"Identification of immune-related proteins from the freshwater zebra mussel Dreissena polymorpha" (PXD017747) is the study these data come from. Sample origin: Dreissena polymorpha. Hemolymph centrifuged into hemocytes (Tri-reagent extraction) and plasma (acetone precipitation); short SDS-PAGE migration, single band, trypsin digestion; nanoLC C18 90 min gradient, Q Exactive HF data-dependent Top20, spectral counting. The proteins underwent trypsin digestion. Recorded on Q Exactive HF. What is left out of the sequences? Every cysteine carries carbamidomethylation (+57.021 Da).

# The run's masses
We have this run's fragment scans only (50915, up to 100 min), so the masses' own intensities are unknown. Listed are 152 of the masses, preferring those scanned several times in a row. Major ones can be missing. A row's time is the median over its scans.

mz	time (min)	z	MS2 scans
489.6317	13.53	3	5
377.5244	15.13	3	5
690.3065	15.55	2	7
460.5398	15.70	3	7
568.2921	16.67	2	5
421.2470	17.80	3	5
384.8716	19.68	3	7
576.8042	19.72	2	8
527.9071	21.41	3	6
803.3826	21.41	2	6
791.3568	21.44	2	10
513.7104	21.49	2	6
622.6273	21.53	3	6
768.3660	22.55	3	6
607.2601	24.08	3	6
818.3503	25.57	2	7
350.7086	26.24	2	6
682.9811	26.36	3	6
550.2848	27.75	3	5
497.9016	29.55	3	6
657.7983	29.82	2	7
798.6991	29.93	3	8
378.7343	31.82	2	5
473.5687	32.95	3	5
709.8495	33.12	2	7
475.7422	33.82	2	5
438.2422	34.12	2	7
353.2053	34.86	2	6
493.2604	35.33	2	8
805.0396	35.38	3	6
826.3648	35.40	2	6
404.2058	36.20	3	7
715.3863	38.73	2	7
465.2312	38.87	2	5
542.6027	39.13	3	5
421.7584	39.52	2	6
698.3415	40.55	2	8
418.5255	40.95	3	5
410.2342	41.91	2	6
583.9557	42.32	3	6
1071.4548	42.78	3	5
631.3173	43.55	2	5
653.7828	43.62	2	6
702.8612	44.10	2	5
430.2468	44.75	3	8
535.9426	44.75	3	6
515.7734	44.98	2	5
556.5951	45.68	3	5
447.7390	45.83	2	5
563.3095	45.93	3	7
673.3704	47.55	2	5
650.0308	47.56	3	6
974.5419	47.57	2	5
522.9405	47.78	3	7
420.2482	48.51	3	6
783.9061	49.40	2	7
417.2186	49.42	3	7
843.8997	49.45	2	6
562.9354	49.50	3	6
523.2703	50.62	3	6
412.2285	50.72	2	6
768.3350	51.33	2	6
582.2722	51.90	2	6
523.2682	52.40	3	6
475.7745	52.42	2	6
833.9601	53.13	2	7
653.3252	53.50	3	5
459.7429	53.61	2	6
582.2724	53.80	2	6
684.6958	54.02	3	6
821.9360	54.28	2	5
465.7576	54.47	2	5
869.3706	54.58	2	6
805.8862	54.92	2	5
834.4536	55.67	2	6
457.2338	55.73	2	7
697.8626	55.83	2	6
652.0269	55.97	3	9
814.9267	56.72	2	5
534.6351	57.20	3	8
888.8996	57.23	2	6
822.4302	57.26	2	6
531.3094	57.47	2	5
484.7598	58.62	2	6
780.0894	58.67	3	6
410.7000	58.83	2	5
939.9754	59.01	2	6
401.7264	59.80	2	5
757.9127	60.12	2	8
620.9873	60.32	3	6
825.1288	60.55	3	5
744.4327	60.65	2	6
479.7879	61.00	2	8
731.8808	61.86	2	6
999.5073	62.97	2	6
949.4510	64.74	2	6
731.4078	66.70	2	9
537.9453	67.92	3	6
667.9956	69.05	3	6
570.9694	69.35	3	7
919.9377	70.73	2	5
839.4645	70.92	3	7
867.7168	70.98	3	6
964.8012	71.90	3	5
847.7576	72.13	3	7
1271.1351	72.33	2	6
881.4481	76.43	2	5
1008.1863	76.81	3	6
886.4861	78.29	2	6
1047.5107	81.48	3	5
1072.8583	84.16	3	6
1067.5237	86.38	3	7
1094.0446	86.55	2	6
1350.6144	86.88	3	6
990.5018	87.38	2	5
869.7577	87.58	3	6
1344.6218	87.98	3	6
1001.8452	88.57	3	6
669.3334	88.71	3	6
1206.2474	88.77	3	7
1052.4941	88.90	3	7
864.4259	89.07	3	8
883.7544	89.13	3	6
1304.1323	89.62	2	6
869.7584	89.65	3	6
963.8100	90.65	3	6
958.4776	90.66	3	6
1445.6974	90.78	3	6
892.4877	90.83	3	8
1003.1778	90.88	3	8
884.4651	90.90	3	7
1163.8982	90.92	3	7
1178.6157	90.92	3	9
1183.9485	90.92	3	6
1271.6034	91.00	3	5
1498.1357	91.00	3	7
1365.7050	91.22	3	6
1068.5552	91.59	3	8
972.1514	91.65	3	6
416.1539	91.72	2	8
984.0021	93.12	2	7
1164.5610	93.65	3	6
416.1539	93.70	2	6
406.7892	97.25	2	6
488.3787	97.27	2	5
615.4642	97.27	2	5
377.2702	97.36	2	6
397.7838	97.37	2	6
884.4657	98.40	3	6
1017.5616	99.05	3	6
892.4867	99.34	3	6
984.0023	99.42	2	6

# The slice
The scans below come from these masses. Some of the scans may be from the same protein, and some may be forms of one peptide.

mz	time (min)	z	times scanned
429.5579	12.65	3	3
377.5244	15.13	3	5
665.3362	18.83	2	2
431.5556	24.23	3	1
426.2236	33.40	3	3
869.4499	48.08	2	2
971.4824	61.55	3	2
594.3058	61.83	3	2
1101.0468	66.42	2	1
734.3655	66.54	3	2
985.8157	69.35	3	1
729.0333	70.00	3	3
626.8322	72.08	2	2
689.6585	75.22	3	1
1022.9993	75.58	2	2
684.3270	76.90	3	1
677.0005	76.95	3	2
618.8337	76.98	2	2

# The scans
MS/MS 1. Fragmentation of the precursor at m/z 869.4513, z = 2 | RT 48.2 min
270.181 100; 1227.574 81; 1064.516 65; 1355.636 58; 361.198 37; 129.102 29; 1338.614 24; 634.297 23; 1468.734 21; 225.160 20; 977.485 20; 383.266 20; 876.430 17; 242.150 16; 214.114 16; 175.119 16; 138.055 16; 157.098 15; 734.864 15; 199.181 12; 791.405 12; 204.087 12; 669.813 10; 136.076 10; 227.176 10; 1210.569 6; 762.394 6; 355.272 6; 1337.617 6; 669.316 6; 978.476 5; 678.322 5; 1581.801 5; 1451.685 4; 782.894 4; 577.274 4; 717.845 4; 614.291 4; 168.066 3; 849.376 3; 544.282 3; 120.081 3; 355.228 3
Peptide: GVLLQYSTNKGSEWR - confident, 99%
Source protein: Reelin (DPMN_131701, A0A9D4FR46)
Matched peaks:
ion	m/z
a2	129.102
Imm-Y	136.076
b2	157.098
y1	175.119
int(LL-CO)	199.181
int(LL)	227.176
int(LQ)	242.150
b3	270.181
a4	355.272
y2	361.198
b4	383.266
y4	577.274
y10^2+	614.291
y5	634.297
y11-H2O^2+	669.316
y11-NH3^2+	669.813
y11^2+	678.322
y12^2+	734.864
y6	762.394
y13-NH3^2+	782.894
y13^2+	791.405
y7	876.430
y8	977.485
y9	1064.516
y10	1227.574
y11-H2O	1337.617
y11-NH3	1338.614
y11	1355.636
y12-NH3	1451.685
y12	1468.734
y13	1581.801

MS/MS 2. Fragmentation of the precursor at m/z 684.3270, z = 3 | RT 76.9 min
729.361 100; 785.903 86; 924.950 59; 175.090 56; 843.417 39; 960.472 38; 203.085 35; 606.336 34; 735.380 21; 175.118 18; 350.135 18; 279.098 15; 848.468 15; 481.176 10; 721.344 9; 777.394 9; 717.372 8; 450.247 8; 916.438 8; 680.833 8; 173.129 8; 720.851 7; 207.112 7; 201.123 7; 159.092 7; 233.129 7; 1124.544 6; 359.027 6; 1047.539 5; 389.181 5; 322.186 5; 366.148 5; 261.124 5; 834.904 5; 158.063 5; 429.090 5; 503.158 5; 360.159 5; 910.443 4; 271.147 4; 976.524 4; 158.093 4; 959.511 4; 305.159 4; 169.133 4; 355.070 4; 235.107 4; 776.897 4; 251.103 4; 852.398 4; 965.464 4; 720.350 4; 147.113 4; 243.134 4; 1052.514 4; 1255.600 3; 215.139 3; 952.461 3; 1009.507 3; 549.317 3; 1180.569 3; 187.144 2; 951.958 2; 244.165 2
Peptide: unknown

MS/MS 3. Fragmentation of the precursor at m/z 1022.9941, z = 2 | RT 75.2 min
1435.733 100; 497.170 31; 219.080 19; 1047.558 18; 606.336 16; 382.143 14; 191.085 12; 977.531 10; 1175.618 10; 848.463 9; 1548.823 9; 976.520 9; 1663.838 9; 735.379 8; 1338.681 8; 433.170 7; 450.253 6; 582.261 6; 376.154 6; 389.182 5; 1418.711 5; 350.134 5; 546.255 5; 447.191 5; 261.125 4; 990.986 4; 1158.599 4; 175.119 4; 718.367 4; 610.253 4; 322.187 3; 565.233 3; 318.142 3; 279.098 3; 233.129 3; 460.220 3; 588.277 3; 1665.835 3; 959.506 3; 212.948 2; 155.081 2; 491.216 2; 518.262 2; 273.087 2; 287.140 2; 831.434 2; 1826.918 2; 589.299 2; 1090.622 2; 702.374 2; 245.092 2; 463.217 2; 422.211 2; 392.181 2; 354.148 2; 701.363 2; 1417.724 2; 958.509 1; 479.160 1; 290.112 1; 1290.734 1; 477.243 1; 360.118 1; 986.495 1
Peptide: M(ox)AYDLPYQAQLEGVQFR - confident, 99%
Source protein: Reelin (DPMN_131701, A0A9D4FR46)
Matched peaks:
ion	m/z
b2-CH4SO	155.081
y1	175.119
a2	191.085
b2	219.080
int(PY-CO)	233.129
int(PY)	261.125
int(YD)	279.098
b3-CH4SO	318.142
y2	322.187
int(AYD)	350.134
a3	354.148
b3	382.143
int(PYQ)	389.182
int(YDL)	392.181
b4-CH4SO	433.170
int(PYQA)	460.220
int(AYDL)	463.217
b4-H2O	479.160
b4	497.170
b5-CH4SO	546.255
a5	582.261
int(PYQAQ)	588.277
y5	606.336
b5	610.253
int(PYQAQL)	701.363
y12^2+	718.367
y6	735.379
y7-NH3	831.434
y7	848.463
y8-H2O	958.509
y8	976.520
y8 M+1	977.531
y9	1047.558
y10-NH3	1158.599
y10	1175.618
y11	1338.681
y12-H2O	1417.724
y12-NH3	1418.711
y12	1435.733
y13	1548.823
y14	1663.838
y15	1826.918

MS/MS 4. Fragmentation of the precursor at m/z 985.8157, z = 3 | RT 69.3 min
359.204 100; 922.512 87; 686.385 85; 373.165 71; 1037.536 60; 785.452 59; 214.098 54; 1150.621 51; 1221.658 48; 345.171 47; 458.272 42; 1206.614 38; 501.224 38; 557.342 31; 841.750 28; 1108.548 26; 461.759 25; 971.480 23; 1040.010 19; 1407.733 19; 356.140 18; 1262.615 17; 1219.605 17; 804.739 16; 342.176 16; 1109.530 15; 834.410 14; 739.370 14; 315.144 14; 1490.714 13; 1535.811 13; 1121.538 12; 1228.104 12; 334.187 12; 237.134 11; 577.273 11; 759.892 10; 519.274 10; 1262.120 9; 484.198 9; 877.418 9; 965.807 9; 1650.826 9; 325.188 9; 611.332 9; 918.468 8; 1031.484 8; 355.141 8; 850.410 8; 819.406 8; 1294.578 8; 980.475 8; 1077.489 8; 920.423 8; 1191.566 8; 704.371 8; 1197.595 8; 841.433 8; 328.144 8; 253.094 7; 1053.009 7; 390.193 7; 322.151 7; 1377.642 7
Peptide: none found

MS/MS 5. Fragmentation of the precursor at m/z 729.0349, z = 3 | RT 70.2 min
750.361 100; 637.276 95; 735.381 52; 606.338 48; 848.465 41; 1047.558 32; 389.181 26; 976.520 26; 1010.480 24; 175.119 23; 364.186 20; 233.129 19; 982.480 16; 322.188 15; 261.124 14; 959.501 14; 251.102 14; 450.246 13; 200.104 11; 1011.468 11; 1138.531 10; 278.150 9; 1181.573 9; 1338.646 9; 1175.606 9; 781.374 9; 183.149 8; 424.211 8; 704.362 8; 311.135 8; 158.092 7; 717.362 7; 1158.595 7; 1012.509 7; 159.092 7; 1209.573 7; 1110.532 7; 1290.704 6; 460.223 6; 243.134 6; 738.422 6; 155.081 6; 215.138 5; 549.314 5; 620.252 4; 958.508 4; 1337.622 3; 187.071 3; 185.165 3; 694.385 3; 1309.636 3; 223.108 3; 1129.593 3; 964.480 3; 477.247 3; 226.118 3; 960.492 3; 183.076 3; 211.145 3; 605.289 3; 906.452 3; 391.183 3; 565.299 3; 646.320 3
Relative to scan 3, this peptide measures about 140.11 Da heavier. Recurring here: that scan's y1, y2, y5, y6, y7, y8, y9 and y10. Moved by the same mass: that scan's b4 to 637.276 (b5 here), b5 to 750.361 (b6 here).
Peptide: RMAYDLPYQAQLEGVQFR - confident, 99%
Source protein: Reelin (DPMN_131701, A0A9D4FR46)
Matched peaks:
ion	m/z
y1-NH3	158.092
y1	175.119
int(LP-CO)	183.149
int(EG)	187.071
int(QA)	200.104
int(LP)	211.145
int(LE-CO)	215.138
int(PY-CO)	233.129
int(LE)	243.134
int(PY)	261.124
y2	322.188
int(PYQ)	389.181
b7^2+	424.211
y3	450.246
int(PYQA)	460.223
y4	549.314
b10^2+	605.289
y5	606.338
b5-NH3	620.252
b5	637.276
y6-H2O	717.362
y6	735.381
b6	750.361
b13-H2O^2+	781.374
y7	848.465
y8-H2O	958.508
y8-NH3	959.501
y8	976.520
a8	982.480
b8	1010.480
y9	1047.558
b9	1138.531
y10-NH3	1158.595
y10	1175.606
a10	1181.573
b10	1209.573
a11	1309.636
b11	1337.622

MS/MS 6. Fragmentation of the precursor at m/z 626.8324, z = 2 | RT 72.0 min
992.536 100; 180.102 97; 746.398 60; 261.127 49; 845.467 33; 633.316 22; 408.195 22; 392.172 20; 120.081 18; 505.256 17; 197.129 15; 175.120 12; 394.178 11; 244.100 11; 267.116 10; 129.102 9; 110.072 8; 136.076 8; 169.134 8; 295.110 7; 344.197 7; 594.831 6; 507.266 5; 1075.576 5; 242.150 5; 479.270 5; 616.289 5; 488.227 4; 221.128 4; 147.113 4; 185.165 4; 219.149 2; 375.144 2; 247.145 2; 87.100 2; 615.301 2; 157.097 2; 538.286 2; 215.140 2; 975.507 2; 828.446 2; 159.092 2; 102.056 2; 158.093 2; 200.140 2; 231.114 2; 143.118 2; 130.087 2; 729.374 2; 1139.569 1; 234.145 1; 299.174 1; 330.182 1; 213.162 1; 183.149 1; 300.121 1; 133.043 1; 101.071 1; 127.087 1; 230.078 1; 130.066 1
Peptide: IM(ox)FVLQIGCR - confident, 99%
Source protein: Reelin (DPMN_131701, A0A9D4FR46)
Matched peaks:
ion	m/z
Imm-Q	101.071
Imm-F	120.081
Imm-C(cam)	133.043
y1-NH3	158.093
y1	175.120
int(VL-CO)	185.165
b2-CH4SO	197.129
int(VL)	213.162
int(FV-CO)	219.149
int(LQ)	242.150
int(FV)	247.145
b2	261.127
int(M(ox)F-CO)	267.116
int(M(ox)F)	295.110
int(QIG)	299.174
b3-CH4SO	344.197
y3-NH3	375.144
y3	392.172
int(M(ox)FV)	394.178
b3	408.195
a4	479.270
y4-NH3	488.227
y4	505.256
b4	507.266
parent-CH4SO^2+	594.831
y5-NH3	616.289
y5	633.316
y6-NH3	729.374
y6	746.398
y7-NH3	828.446
y7	845.467
y8-NH3	975.507
y8	992.536
y9-CH4SO	1075.576
y9	1139.569

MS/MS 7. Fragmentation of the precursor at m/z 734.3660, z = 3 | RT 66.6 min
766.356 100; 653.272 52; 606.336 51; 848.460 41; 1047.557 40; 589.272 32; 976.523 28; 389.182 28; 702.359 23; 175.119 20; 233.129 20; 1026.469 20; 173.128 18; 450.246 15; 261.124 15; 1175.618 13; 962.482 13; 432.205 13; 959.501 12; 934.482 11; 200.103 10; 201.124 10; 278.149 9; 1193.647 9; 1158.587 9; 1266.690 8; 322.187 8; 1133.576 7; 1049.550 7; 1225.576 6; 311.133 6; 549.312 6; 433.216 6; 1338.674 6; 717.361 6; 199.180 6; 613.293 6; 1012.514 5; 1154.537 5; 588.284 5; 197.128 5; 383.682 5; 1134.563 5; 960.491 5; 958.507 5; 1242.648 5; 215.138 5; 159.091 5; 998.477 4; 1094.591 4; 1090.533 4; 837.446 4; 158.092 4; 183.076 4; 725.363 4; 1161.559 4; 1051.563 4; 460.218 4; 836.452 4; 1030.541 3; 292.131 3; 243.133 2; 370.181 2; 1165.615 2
Compared with scan 5, this peptide measures about 15.99 Da heavier. The peaks in common include scan 5's y2, y3, y4, y5, y7, y8, y9 and y10. Shifted by that mass, divided by the ion's charge: scan 5's b5 to 653.272, b6 to 766.356, b7^2+ to 432.205, b8 to 1026.469, b9 to 1154.537.
Peptide: RM(ox)AYDLPYQAQLEGVQFR - confident, 99%
Source protein: Reelin (DPMN_131701, A0A9D4FR46)
Matched peaks:
ion	m/z
y1-NH3	158.092
y1	175.119
int(QA)	200.103
int(LE-CO)	215.138
int(PY-CO)	233.129
int(LE)	243.133
int(PY)	261.124
int(YQ)	292.131
y2	322.187
b6^2+	383.682
int(PYQ)	389.182
b7^2+	432.205
y3-NH3	433.216
y3	450.246
int(PYQA)	460.218
y4	549.312
b5-CH4SO	589.272
y5	606.336
b10^2+	613.293
b5	653.272
b6-CH4SO	702.359
y6-H2O	717.361
b6	766.356
y7	848.460
y8-H2O	958.507
y8-NH3	959.501
y8	976.523
a8	998.477
b8	1026.469
y9-NH3	1030.541
y9	1047.557
b9-CH4SO	1090.533
b9	1154.537
y10-NH3	1158.587
y10	1175.618
b10	1225.576
y11	1338.674

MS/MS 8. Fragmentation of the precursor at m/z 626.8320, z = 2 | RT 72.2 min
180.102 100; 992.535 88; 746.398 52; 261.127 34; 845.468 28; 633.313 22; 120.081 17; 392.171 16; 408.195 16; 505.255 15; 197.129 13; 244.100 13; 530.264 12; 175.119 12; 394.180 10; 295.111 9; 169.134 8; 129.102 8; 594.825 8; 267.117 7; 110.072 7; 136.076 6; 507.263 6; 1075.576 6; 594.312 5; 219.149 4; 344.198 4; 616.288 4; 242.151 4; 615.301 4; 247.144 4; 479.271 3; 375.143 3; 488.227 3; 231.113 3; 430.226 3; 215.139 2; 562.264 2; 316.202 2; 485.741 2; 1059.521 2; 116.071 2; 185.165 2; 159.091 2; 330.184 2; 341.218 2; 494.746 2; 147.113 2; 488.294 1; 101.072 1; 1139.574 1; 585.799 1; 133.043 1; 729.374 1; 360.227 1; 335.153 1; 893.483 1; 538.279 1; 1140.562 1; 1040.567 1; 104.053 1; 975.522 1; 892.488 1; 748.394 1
The same precursor as scan 6 and at about the same time. Shared peaks include that scan's y1, y3, y4, y5, y6, y7, y8 and y9.
Peptide: IM(ox)FVLQIGCR - confident, 99%
Source protein: Reelin (DPMN_131701, A0A9D4FR46)
Matched peaks:
ion	m/z
Imm-Q	101.072
Imm-M	104.053
Imm-F	120.081
Imm-C(cam)	133.043
y1	175.119
b2-CH4SO	197.129
int(FV-CO)	219.149
int(LQ)	242.151
int(FV)	247.144
b2	261.127
int(M(ox)F-CO)	267.117
int(M(ox)F)	295.111
y2	335.153
int(VLQ)	341.218
b3-CH4SO	344.198
int(FVL)	360.227
y3-NH3	375.143
y3	392.171
int(M(ox)FV)	394.180
b3	408.195
a4	479.271
y4-NH3	488.227
y4	505.255
b4	507.263
y5-NH3	616.288
y5	633.313
y6-NH3	729.374
y6	746.398
y7	845.468
y8	992.535
y9-CH4SO	1075.576
y9	1139.574

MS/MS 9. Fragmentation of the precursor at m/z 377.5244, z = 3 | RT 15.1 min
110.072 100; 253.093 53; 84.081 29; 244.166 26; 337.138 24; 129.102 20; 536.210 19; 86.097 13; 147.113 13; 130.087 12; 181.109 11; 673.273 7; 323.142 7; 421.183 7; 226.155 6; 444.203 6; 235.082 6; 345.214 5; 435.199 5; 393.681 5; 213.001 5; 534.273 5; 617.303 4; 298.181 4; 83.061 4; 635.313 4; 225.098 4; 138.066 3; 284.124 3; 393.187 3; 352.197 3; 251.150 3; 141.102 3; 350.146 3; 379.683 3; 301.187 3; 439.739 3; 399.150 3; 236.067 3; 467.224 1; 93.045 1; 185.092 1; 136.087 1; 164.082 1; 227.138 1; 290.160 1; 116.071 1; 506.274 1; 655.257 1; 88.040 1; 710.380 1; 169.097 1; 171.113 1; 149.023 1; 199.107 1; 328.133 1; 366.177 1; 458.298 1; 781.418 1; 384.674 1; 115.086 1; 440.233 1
Peptide: HDPADHLTPK - confident, 99%
Source protein: Reelin (DPMN_131701, A0A9D4FR46)
Matched peaks:
ion	m/z
Imm-K-NH3	84.081
Imm-L/I	86.097
Imm-D	88.040
Imm-H	110.072
y1-H2O	129.102
y1-NH3	130.087
int(PA-CO)	141.102
y1	147.113
int(PA)	169.097
int(TP-CO)	171.113
int(TP)	199.107
a2	225.098
y2-H2O	226.155
y2-NH3	227.138
b2-H2O	235.082
y2	244.166
int(HL)	251.150
b2	253.093
int(DPA)	284.124
y5^2+	298.181
b6-H2O^2+	328.133
b6^2+	337.138
y3	345.214
b3	350.146
int(HLT)	352.197
int(DHL)	366.177
b7-H2O^2+	384.674
a4	393.187
b7^2+	393.681
int(DPAD)	399.150
b4	421.183
b8-H2O^2+	435.199
y8^2+	439.739
b8^2+	444.203
y4	458.298
int(DHLT)	467.224
b5	536.210
int(PADHLT)	635.313
b6-H2O	655.257
b6	673.273
y6	710.380
y7	781.418

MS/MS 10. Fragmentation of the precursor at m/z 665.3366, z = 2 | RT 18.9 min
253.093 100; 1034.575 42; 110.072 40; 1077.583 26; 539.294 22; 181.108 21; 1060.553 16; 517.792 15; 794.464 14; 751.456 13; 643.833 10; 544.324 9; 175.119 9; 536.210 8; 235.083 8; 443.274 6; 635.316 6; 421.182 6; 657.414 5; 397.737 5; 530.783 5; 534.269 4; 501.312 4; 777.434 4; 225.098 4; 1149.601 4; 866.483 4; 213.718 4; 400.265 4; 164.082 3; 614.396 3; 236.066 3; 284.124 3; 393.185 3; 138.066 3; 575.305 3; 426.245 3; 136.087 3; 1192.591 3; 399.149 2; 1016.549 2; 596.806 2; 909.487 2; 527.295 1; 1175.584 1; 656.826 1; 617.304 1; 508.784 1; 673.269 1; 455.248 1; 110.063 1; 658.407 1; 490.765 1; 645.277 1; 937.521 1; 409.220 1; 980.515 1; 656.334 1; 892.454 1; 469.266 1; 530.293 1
Compared with scan 9, the neutral mass is about 199.11 Da heavier. Shared peaks include scan 9's b2, b4, b5 and b6. Shifted by that mass, divided by the ion's charge: scan 9's y2 to 443.274 (y3 here), y3 to 544.324 (y4 here), y4 to 657.414 (y5 here), y5^2+ to 397.737 (y6^2+ here), y6 to 909.487 (y7 here).
Peptide: HDPADHLTPK(carb)R - probable, 90%
Source protein: Reelin (DPMN_131701, A0A9D4FR46)
Matched peaks:
ion	m/z
Imm-H	110.072
y1	175.119
a2	225.098
b2-H2O	235.083
b2	253.093
int(DPA)	284.124
a4	393.185
y6^2+	397.737
int(DPAD)	399.149
b4	421.182
y3-NH3	426.245
y3	443.274
y7^2+	455.248
y8^2+	490.765
y4-NH3	527.295
y9-H2O^2+	530.293
y9-NH3^2+	530.783
int(PADHL)	534.269
b5	536.210
y9^2+	539.294
y4	544.324
y10^2+	596.806
int(PADHLT)	635.316
a6	645.277
parent-H2O^2+	656.334
parent-NH3^2+	656.826
y5	657.414
b6	673.269
y6-NH3	777.434
y6	794.464
y7-NH3	892.454
y7	909.487
y8	980.515
y9-NH3	1060.553
y9	1077.583
y10-NH3	1175.584
y10	1192.591

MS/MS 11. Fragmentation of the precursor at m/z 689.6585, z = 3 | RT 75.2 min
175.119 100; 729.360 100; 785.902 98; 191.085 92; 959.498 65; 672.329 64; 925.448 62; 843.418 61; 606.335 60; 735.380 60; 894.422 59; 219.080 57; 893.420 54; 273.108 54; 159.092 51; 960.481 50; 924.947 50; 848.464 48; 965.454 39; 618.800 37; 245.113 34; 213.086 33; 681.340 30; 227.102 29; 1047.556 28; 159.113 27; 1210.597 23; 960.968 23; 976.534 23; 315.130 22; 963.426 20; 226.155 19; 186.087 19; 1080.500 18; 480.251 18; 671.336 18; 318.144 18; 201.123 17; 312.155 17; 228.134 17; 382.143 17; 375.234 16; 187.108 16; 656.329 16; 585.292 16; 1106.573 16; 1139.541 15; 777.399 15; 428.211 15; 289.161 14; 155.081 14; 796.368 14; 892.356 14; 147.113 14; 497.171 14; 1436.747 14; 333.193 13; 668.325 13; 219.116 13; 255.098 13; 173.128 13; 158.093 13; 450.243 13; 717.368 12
Peptide: unidentified

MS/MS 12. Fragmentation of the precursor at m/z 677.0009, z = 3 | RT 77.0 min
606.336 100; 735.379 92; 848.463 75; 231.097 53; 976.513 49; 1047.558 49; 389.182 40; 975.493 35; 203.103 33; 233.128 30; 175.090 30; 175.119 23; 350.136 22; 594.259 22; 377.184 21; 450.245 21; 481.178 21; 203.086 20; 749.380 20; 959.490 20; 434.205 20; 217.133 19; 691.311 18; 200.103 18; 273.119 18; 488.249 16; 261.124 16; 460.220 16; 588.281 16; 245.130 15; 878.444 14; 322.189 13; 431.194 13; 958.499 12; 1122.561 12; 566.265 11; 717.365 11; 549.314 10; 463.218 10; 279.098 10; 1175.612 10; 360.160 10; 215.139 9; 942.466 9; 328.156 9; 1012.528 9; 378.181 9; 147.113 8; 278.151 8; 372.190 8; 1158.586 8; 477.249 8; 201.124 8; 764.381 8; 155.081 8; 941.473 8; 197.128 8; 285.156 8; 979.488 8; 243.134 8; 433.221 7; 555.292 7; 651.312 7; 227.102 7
Compared with scan 3, this peptide measures about 15.99 Da lighter. Shared peaks include that scan's y1, y2, y5, y6, y7, y8, y9 and y10. Shifted by that mass: that scan's b2 to 203.086, b4 to 481.178, b5 to 594.259.
Peptide: MAYDLPYQAQLEGVQFR - confident, 99%
Source protein: Reelin (DPMN_131701, A0A9D4FR46)
Matched peaks:
ion	m/z
a2	175.090
y1	175.119
int(QA)	200.103
b2	203.086
int(LE-CO)	215.139
int(PY-CO)	233.128
int(LE)	243.134
int(PY)	261.124
int(YD)	279.098
int(GVQ)	285.156
y2	322.189
int(AYD)	350.136
int(PYQ)	389.182
y3-NH3	433.221
y3	450.245
int(PYQA)	460.220
int(AYDL)	463.218
b4	481.178
y4	549.314
a5	566.265
int(PYQAQ)	588.281
b5	594.259
y5	606.336
b6	691.311
y6-H2O	717.365
y6	735.379
y7	848.463
y8-NH3	959.490
y8	976.513
y9	1047.558
y10-NH3	1158.586
y10	1175.612

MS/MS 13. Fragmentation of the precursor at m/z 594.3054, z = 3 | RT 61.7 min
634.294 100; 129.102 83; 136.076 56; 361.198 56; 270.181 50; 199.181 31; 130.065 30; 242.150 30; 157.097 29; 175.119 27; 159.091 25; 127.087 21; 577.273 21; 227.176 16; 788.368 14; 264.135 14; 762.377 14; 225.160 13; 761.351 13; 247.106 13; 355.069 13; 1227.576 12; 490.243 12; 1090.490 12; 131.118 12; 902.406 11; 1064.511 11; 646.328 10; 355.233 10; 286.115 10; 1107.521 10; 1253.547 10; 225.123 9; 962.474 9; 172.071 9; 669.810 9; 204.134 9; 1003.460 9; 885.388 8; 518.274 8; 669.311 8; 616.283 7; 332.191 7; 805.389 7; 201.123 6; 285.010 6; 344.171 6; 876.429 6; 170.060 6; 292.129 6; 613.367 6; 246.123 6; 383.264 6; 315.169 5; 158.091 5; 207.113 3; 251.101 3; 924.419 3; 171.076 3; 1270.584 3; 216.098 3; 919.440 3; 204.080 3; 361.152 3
Against scan 1, the neutral mass is about 43.01 Da heavier. The peaks in common include that scan's b2, b3, b4, y1, y2, y4 and y5. Shifted by that mass: scan 1's y6 to 805.389, y7 to 919.440, y9 to 1107.521, y10 to 1270.584.
Peptide: GVLLQYSTNK(carb)GSEWR - probable, 90%
Source protein: Reelin (DPMN_131701, A0A9D4FR46)
Matched peaks:
ion	m/z
a2	129.102
Imm-Y	136.076
b2	157.097
y1-NH3	158.091
Imm-W	159.091
y1	175.119
int(LL-CO)	199.181
int(TN)	216.098
int(LL)	227.176
int(LQ)	242.150
int(YS)	251.101
int(QY-CO)	264.135
b3	270.181
int(QY)	292.129
y2-NH3	344.171
int(LLQ)	355.233
y2	361.198
b4	383.264
y3	490.243
y4	577.273
y5-H2O	616.283
y5	634.294
b12^2+	646.328
y6-NH3	788.368
y6	805.389
y7-NH3	902.406
y7	919.440
y8-NH3	1003.460
y9-NH3	1090.490
y9	1107.521
y10-NH3	1253.547
y10	1270.584

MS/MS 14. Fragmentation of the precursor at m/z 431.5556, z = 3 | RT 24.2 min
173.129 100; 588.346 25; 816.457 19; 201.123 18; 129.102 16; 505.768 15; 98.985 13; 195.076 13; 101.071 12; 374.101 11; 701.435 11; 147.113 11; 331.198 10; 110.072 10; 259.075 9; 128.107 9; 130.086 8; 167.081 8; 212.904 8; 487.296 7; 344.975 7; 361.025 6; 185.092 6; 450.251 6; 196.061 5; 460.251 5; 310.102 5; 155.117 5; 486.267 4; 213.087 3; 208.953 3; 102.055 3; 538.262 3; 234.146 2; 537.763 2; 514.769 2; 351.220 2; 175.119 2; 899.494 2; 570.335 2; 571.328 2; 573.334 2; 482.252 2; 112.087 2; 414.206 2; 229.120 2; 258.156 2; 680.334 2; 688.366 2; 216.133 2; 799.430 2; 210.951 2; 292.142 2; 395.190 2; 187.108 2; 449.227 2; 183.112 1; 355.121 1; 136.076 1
Peptide: TVEM(ox)DLTRPSK - confident, 99%
Source protein: Reelin (DPMN_131701, A0A9D4FR46)
Matched peaks:
ion	m/z
Imm-E	102.055
Imm-R-NH3	112.087
y1-H2O	129.102
y1-NH3	130.086
y1	147.113
int(PS-H2O)	167.081
a2	173.129
b2-H2O	183.112
int(PS)	185.092
b2	201.123
y2-H2O	216.133
int(VE)	229.120
y2	234.146
int(TR)	258.156
y3	331.198
y6^2+	351.220
y8-CH4SO^2+	450.251
y8^2+	482.252
int(DLTR)	486.267
y4	487.296
y9-H2O^2+	537.763
y9-NH3^2+	538.262
y5-H2O	570.335
y5-NH3	571.328
y5	588.346
y6	701.435
y7-NH3	799.430
y7	816.457
y8-CH4SO	899.494

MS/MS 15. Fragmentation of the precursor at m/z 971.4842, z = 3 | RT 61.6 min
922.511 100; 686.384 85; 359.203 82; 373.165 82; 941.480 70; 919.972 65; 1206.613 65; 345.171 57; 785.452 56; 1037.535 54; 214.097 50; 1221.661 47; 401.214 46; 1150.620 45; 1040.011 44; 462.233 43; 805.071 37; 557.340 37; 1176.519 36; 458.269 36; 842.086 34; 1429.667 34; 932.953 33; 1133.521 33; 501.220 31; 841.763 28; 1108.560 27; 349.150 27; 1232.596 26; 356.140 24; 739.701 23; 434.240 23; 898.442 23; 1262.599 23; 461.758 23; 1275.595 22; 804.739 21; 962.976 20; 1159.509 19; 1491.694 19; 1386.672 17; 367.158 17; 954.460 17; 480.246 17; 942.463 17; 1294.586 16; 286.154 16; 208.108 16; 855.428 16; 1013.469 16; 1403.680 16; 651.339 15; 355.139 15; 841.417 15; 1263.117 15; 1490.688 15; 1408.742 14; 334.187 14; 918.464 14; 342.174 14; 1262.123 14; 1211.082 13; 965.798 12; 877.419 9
Peptide: WWQPVHGGEGKDQWALDHVEVVPSR - confident, 99%
Source protein: Reelin (DPMN_131701, A0A9D4FR46)
Matched peaks:
ion	m/z
int(PVH)	334.187
y3-NH3	342.174
a2	345.171
y3	359.203
b2	373.165
y4	458.269
y8^2+	461.758
b3	501.220
y5	557.340
y6	686.384
y7	785.452
y22^3+	804.739
y22^3+ M+1	805.071
y16^2+	918.464
y8	922.511
parent-NH3^3+	965.798
y9	1037.535
y19^2+	1040.011
y20^2+	1108.560
y10	1150.620
y22^2+	1206.613
y11	1221.661
y23-NH3^2+	1262.123
b11	1262.599

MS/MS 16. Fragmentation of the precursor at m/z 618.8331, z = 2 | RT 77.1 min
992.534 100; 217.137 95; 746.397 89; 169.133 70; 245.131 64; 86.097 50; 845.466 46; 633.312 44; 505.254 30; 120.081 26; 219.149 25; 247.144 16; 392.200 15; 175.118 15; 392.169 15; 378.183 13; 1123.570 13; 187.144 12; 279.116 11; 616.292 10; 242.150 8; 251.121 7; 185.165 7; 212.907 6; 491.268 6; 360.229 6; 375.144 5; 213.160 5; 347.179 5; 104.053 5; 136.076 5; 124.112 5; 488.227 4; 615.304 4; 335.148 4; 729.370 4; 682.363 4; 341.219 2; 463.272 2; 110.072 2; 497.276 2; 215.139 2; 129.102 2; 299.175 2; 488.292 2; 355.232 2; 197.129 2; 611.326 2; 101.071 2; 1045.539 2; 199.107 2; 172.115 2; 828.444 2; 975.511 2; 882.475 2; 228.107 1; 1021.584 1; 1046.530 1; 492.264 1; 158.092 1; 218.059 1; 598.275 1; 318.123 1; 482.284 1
Relative to scan 8, this peptide measures about 16.00 Da lighter. Recurring here: that scan's y1, y2, y3, y4, y5, y6, y7 and y8. Shifted by that mass: that scan's b2 to 245.131, b3 to 392.200, b4 to 491.268, y9 to 1123.570.
Peptide: IMFVLQIGCR - confident, 99%
Source protein: Reelin (DPMN_131701, A0A9D4FR46)
Matched peaks:
ion	m/z
Imm-L/I	86.097
Imm-Q	101.071
Imm-M	104.053
Imm-F	120.081
y1-NH3	158.092
y1	175.118
int(VL-CO)	185.165
int(VL)	213.160
a2	217.137
int(GC)	218.059
int(FV-CO)	219.149
int(LQ)	242.150
b2	245.131
int(FV)	247.144
int(MF-CO)	251.121
int(MF)	279.116
y2-NH3	318.123
y2	335.148
int(VLQ)	341.219
int(LQI)	355.232
int(FVL)	360.229
y3-NH3	375.144
int(MFV)	378.183
y3	392.169
b3	392.200
a4	463.272
y4-NH3	488.227
b4	491.268
y4	505.254
y5-NH3	616.292
y5	633.312
y6-NH3	729.370
y6	746.397
y7-NH3	828.444
y7	845.466
y8-NH3	975.511
y8	992.534
y9	1123.570

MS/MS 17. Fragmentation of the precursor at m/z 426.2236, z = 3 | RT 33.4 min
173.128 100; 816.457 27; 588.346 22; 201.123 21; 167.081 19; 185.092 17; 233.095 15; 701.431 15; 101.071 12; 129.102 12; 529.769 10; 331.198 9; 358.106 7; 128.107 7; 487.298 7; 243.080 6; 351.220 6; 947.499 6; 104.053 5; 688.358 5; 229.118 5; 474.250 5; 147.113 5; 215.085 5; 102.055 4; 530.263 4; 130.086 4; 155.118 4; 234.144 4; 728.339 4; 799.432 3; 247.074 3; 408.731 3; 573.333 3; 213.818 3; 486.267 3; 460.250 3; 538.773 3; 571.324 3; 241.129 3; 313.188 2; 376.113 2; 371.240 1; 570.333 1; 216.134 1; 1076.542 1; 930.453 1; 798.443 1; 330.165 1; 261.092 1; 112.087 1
Against scan 14, this peptide measures about 16.00 Da lighter. Recurring here: that scan's y1, y2, y3, y4, y5, y6, y6^2+ and y7. Moved by the same mass, divided by the ion's charge: scan 14's y8^2+ to 474.250.
Peptide: TVEMDLTRPSK - confident, 99%
Source protein: Reelin (DPMN_131701, A0A9D4FR46)
Matched peaks:
ion	m/z
Imm-E	102.055
Imm-M	104.053
Imm-R-NH3	112.087
y1-H2O	129.102
y1-NH3	130.086
y1	147.113
int(PS-H2O)	167.081
a2	173.128
int(PS)	185.092
b2	201.123
y2-H2O	216.134
int(VE)	229.118
int(EM-CO)	233.095
y2	234.144
int(EM-H2O)	243.080
int(MD)	247.074
int(EM)	261.092
y3-H2O	313.188
b3	330.165
y3	331.198
y6^2+	351.220
int(LTR)	371.240
y7^2+	408.731
y8^2+	474.250
int(DLTR)	486.267
y4	487.298
y9-H2O^2+	529.769
y9-NH3^2+	530.263
y9^2+	538.773
y5-H2O	570.333
y5-NH3	571.324
y5	588.346
y6	701.431
y7-H2O	798.443
y7-NH3	799.432
y7	816.457
y8	947.499
y9	1076.542

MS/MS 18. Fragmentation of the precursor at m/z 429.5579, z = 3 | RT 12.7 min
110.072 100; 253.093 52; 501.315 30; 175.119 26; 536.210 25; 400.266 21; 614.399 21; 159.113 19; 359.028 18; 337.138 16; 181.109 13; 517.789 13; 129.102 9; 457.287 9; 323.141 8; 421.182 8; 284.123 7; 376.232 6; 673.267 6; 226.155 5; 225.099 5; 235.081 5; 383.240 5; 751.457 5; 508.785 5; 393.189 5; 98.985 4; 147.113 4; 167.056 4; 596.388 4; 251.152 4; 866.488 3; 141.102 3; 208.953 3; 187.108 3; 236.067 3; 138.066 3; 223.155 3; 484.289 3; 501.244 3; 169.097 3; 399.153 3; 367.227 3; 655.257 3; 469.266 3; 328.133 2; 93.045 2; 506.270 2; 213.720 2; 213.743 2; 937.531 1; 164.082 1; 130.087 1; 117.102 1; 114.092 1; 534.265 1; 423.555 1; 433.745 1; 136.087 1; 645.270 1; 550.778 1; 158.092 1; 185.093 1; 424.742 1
Against scan 10, the neutral mass is about 43.01 Da lighter. The peaks in common include scan 10's b2, b4, b5, b6 and y1. Moved by the same mass, divided by the ion's charge: scan 10's y3 to 400.266, y4 to 501.315, y5 to 614.399, y6 to 751.457, y6^2+ to 376.232.
Peptide: HDPADHLTPKR - confident, 99%
Source protein: Reelin (DPMN_131701, A0A9D4FR46)
Matched peaks:
ion	m/z
Imm-H	110.072
int(PA-CO)	141.102
y1-NH3	158.092
int(PA)	169.097
y1	175.119
int(HL-CO)	223.155
a2	225.099
int(PK)	226.155
b2-H2O	235.081
int(HL)	251.152
b2	253.093
int(DPA)	284.123
b6-H2O^2+	328.133
b6^2+	337.138
y6-H2O^2+	367.227
y6^2+	376.232
y3-NH3	383.240
a4	393.189
int(DPAD)	399.153
y3	400.266
b4	421.182
parent-H2O^3+	423.555
y7-H2O^2+	424.742
y7^2+	433.745
y8^2+	469.266
y4-NH3	484.289
y4	501.315
y9-H2O^2+	508.785
y9^2+	517.789
int(PADHL)	534.265
b5	536.210
y5-H2O	596.388
y5	614.399
a6	645.270
b6-H2O	655.257
b6	673.267
y6	751.457
y7	866.488
y8	937.531

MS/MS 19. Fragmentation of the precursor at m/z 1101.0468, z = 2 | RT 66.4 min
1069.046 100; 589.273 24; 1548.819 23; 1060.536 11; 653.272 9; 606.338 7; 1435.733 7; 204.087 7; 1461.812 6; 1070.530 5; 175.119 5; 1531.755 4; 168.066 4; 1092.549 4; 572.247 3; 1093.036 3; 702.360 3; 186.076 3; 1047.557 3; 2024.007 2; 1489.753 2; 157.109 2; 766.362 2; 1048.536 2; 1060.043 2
The same neutral mass as scan 7, in a different charge state and at about the same time. Shared peaks include scan 7's b5, b6, y1, y5 and y9.
Peptide: RM(ox)AYDLPYQAQLEGVQFR - probable, 90%
Source protein: Reelin (DPMN_131701, A0A9D4FR46)
Matched peaks:
ion	m/z
y1-H2O	157.109
y1	175.119
b5-CH4SO	589.273
y5	606.338
b5	653.272
b6-CH4SO	702.360
b6	766.362
y9	1047.557
parent-CH4SO^2+	1069.046
y12	1435.733
b13-CH4SO	1531.755
y13	1548.819

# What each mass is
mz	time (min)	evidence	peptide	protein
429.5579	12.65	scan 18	HDPADHLTPKR	Reelin (A0A9D4FR46)
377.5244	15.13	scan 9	HDPADHLTPK	Reelin (A0A9D4FR46)
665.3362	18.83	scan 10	HDPADHLTPK(carb)R	Reelin (A0A9D4FR46)
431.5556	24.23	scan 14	TVEM(ox)DLTRPSK	Reelin (A0A9D4FR46)
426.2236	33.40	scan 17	TVEMDLTRPSK	Reelin (A0A9D4FR46)
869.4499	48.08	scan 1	GVLLQYSTNKGSEWR	Reelin (A0A9D4FR46)
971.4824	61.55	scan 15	WWQPVHGGEGKDQWALDHVEVVPSR	Reelin (A0A9D4FR46)
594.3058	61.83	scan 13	GVLLQYSTNK(carb)GSEWR	Reelin (A0A9D4FR46)
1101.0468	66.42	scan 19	RM(ox)AYDLPYQAQLEGVQFR	Reelin (A0A9D4FR46)
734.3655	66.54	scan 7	RM(ox)AYDLPYQAQLEGVQFR	Reelin (A0A9D4FR46)
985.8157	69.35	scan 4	not assigned	-
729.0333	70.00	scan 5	RMAYDLPYQAQLEGVQFR	Reelin (A0A9D4FR46)
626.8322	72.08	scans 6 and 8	IM(ox)FVLQIGCR	Reelin (A0A9D4FR46)
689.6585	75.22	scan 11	not assigned	-
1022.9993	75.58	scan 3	M(ox)AYDLPYQAQLEGVQFR	Reelin (A0A9D4FR46)
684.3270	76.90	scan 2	not assigned	-
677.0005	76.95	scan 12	MAYDLPYQAQLEGVQFR	Reelin (A0A9D4FR46)
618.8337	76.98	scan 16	IMFVLQIGCR	Reelin (A0A9D4FR46)

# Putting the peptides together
- Scans 1, 3, 5, 6, 7, 8, 9, 10, 12, 13, 14, 15, 16, 17, 18 and 19: 8 peptides of Reelin (DPMN_131701, A0A9D4FR46). These scans cover residues 2147-2167, 2185-2199 and 2204-2256 of its 2271 residues.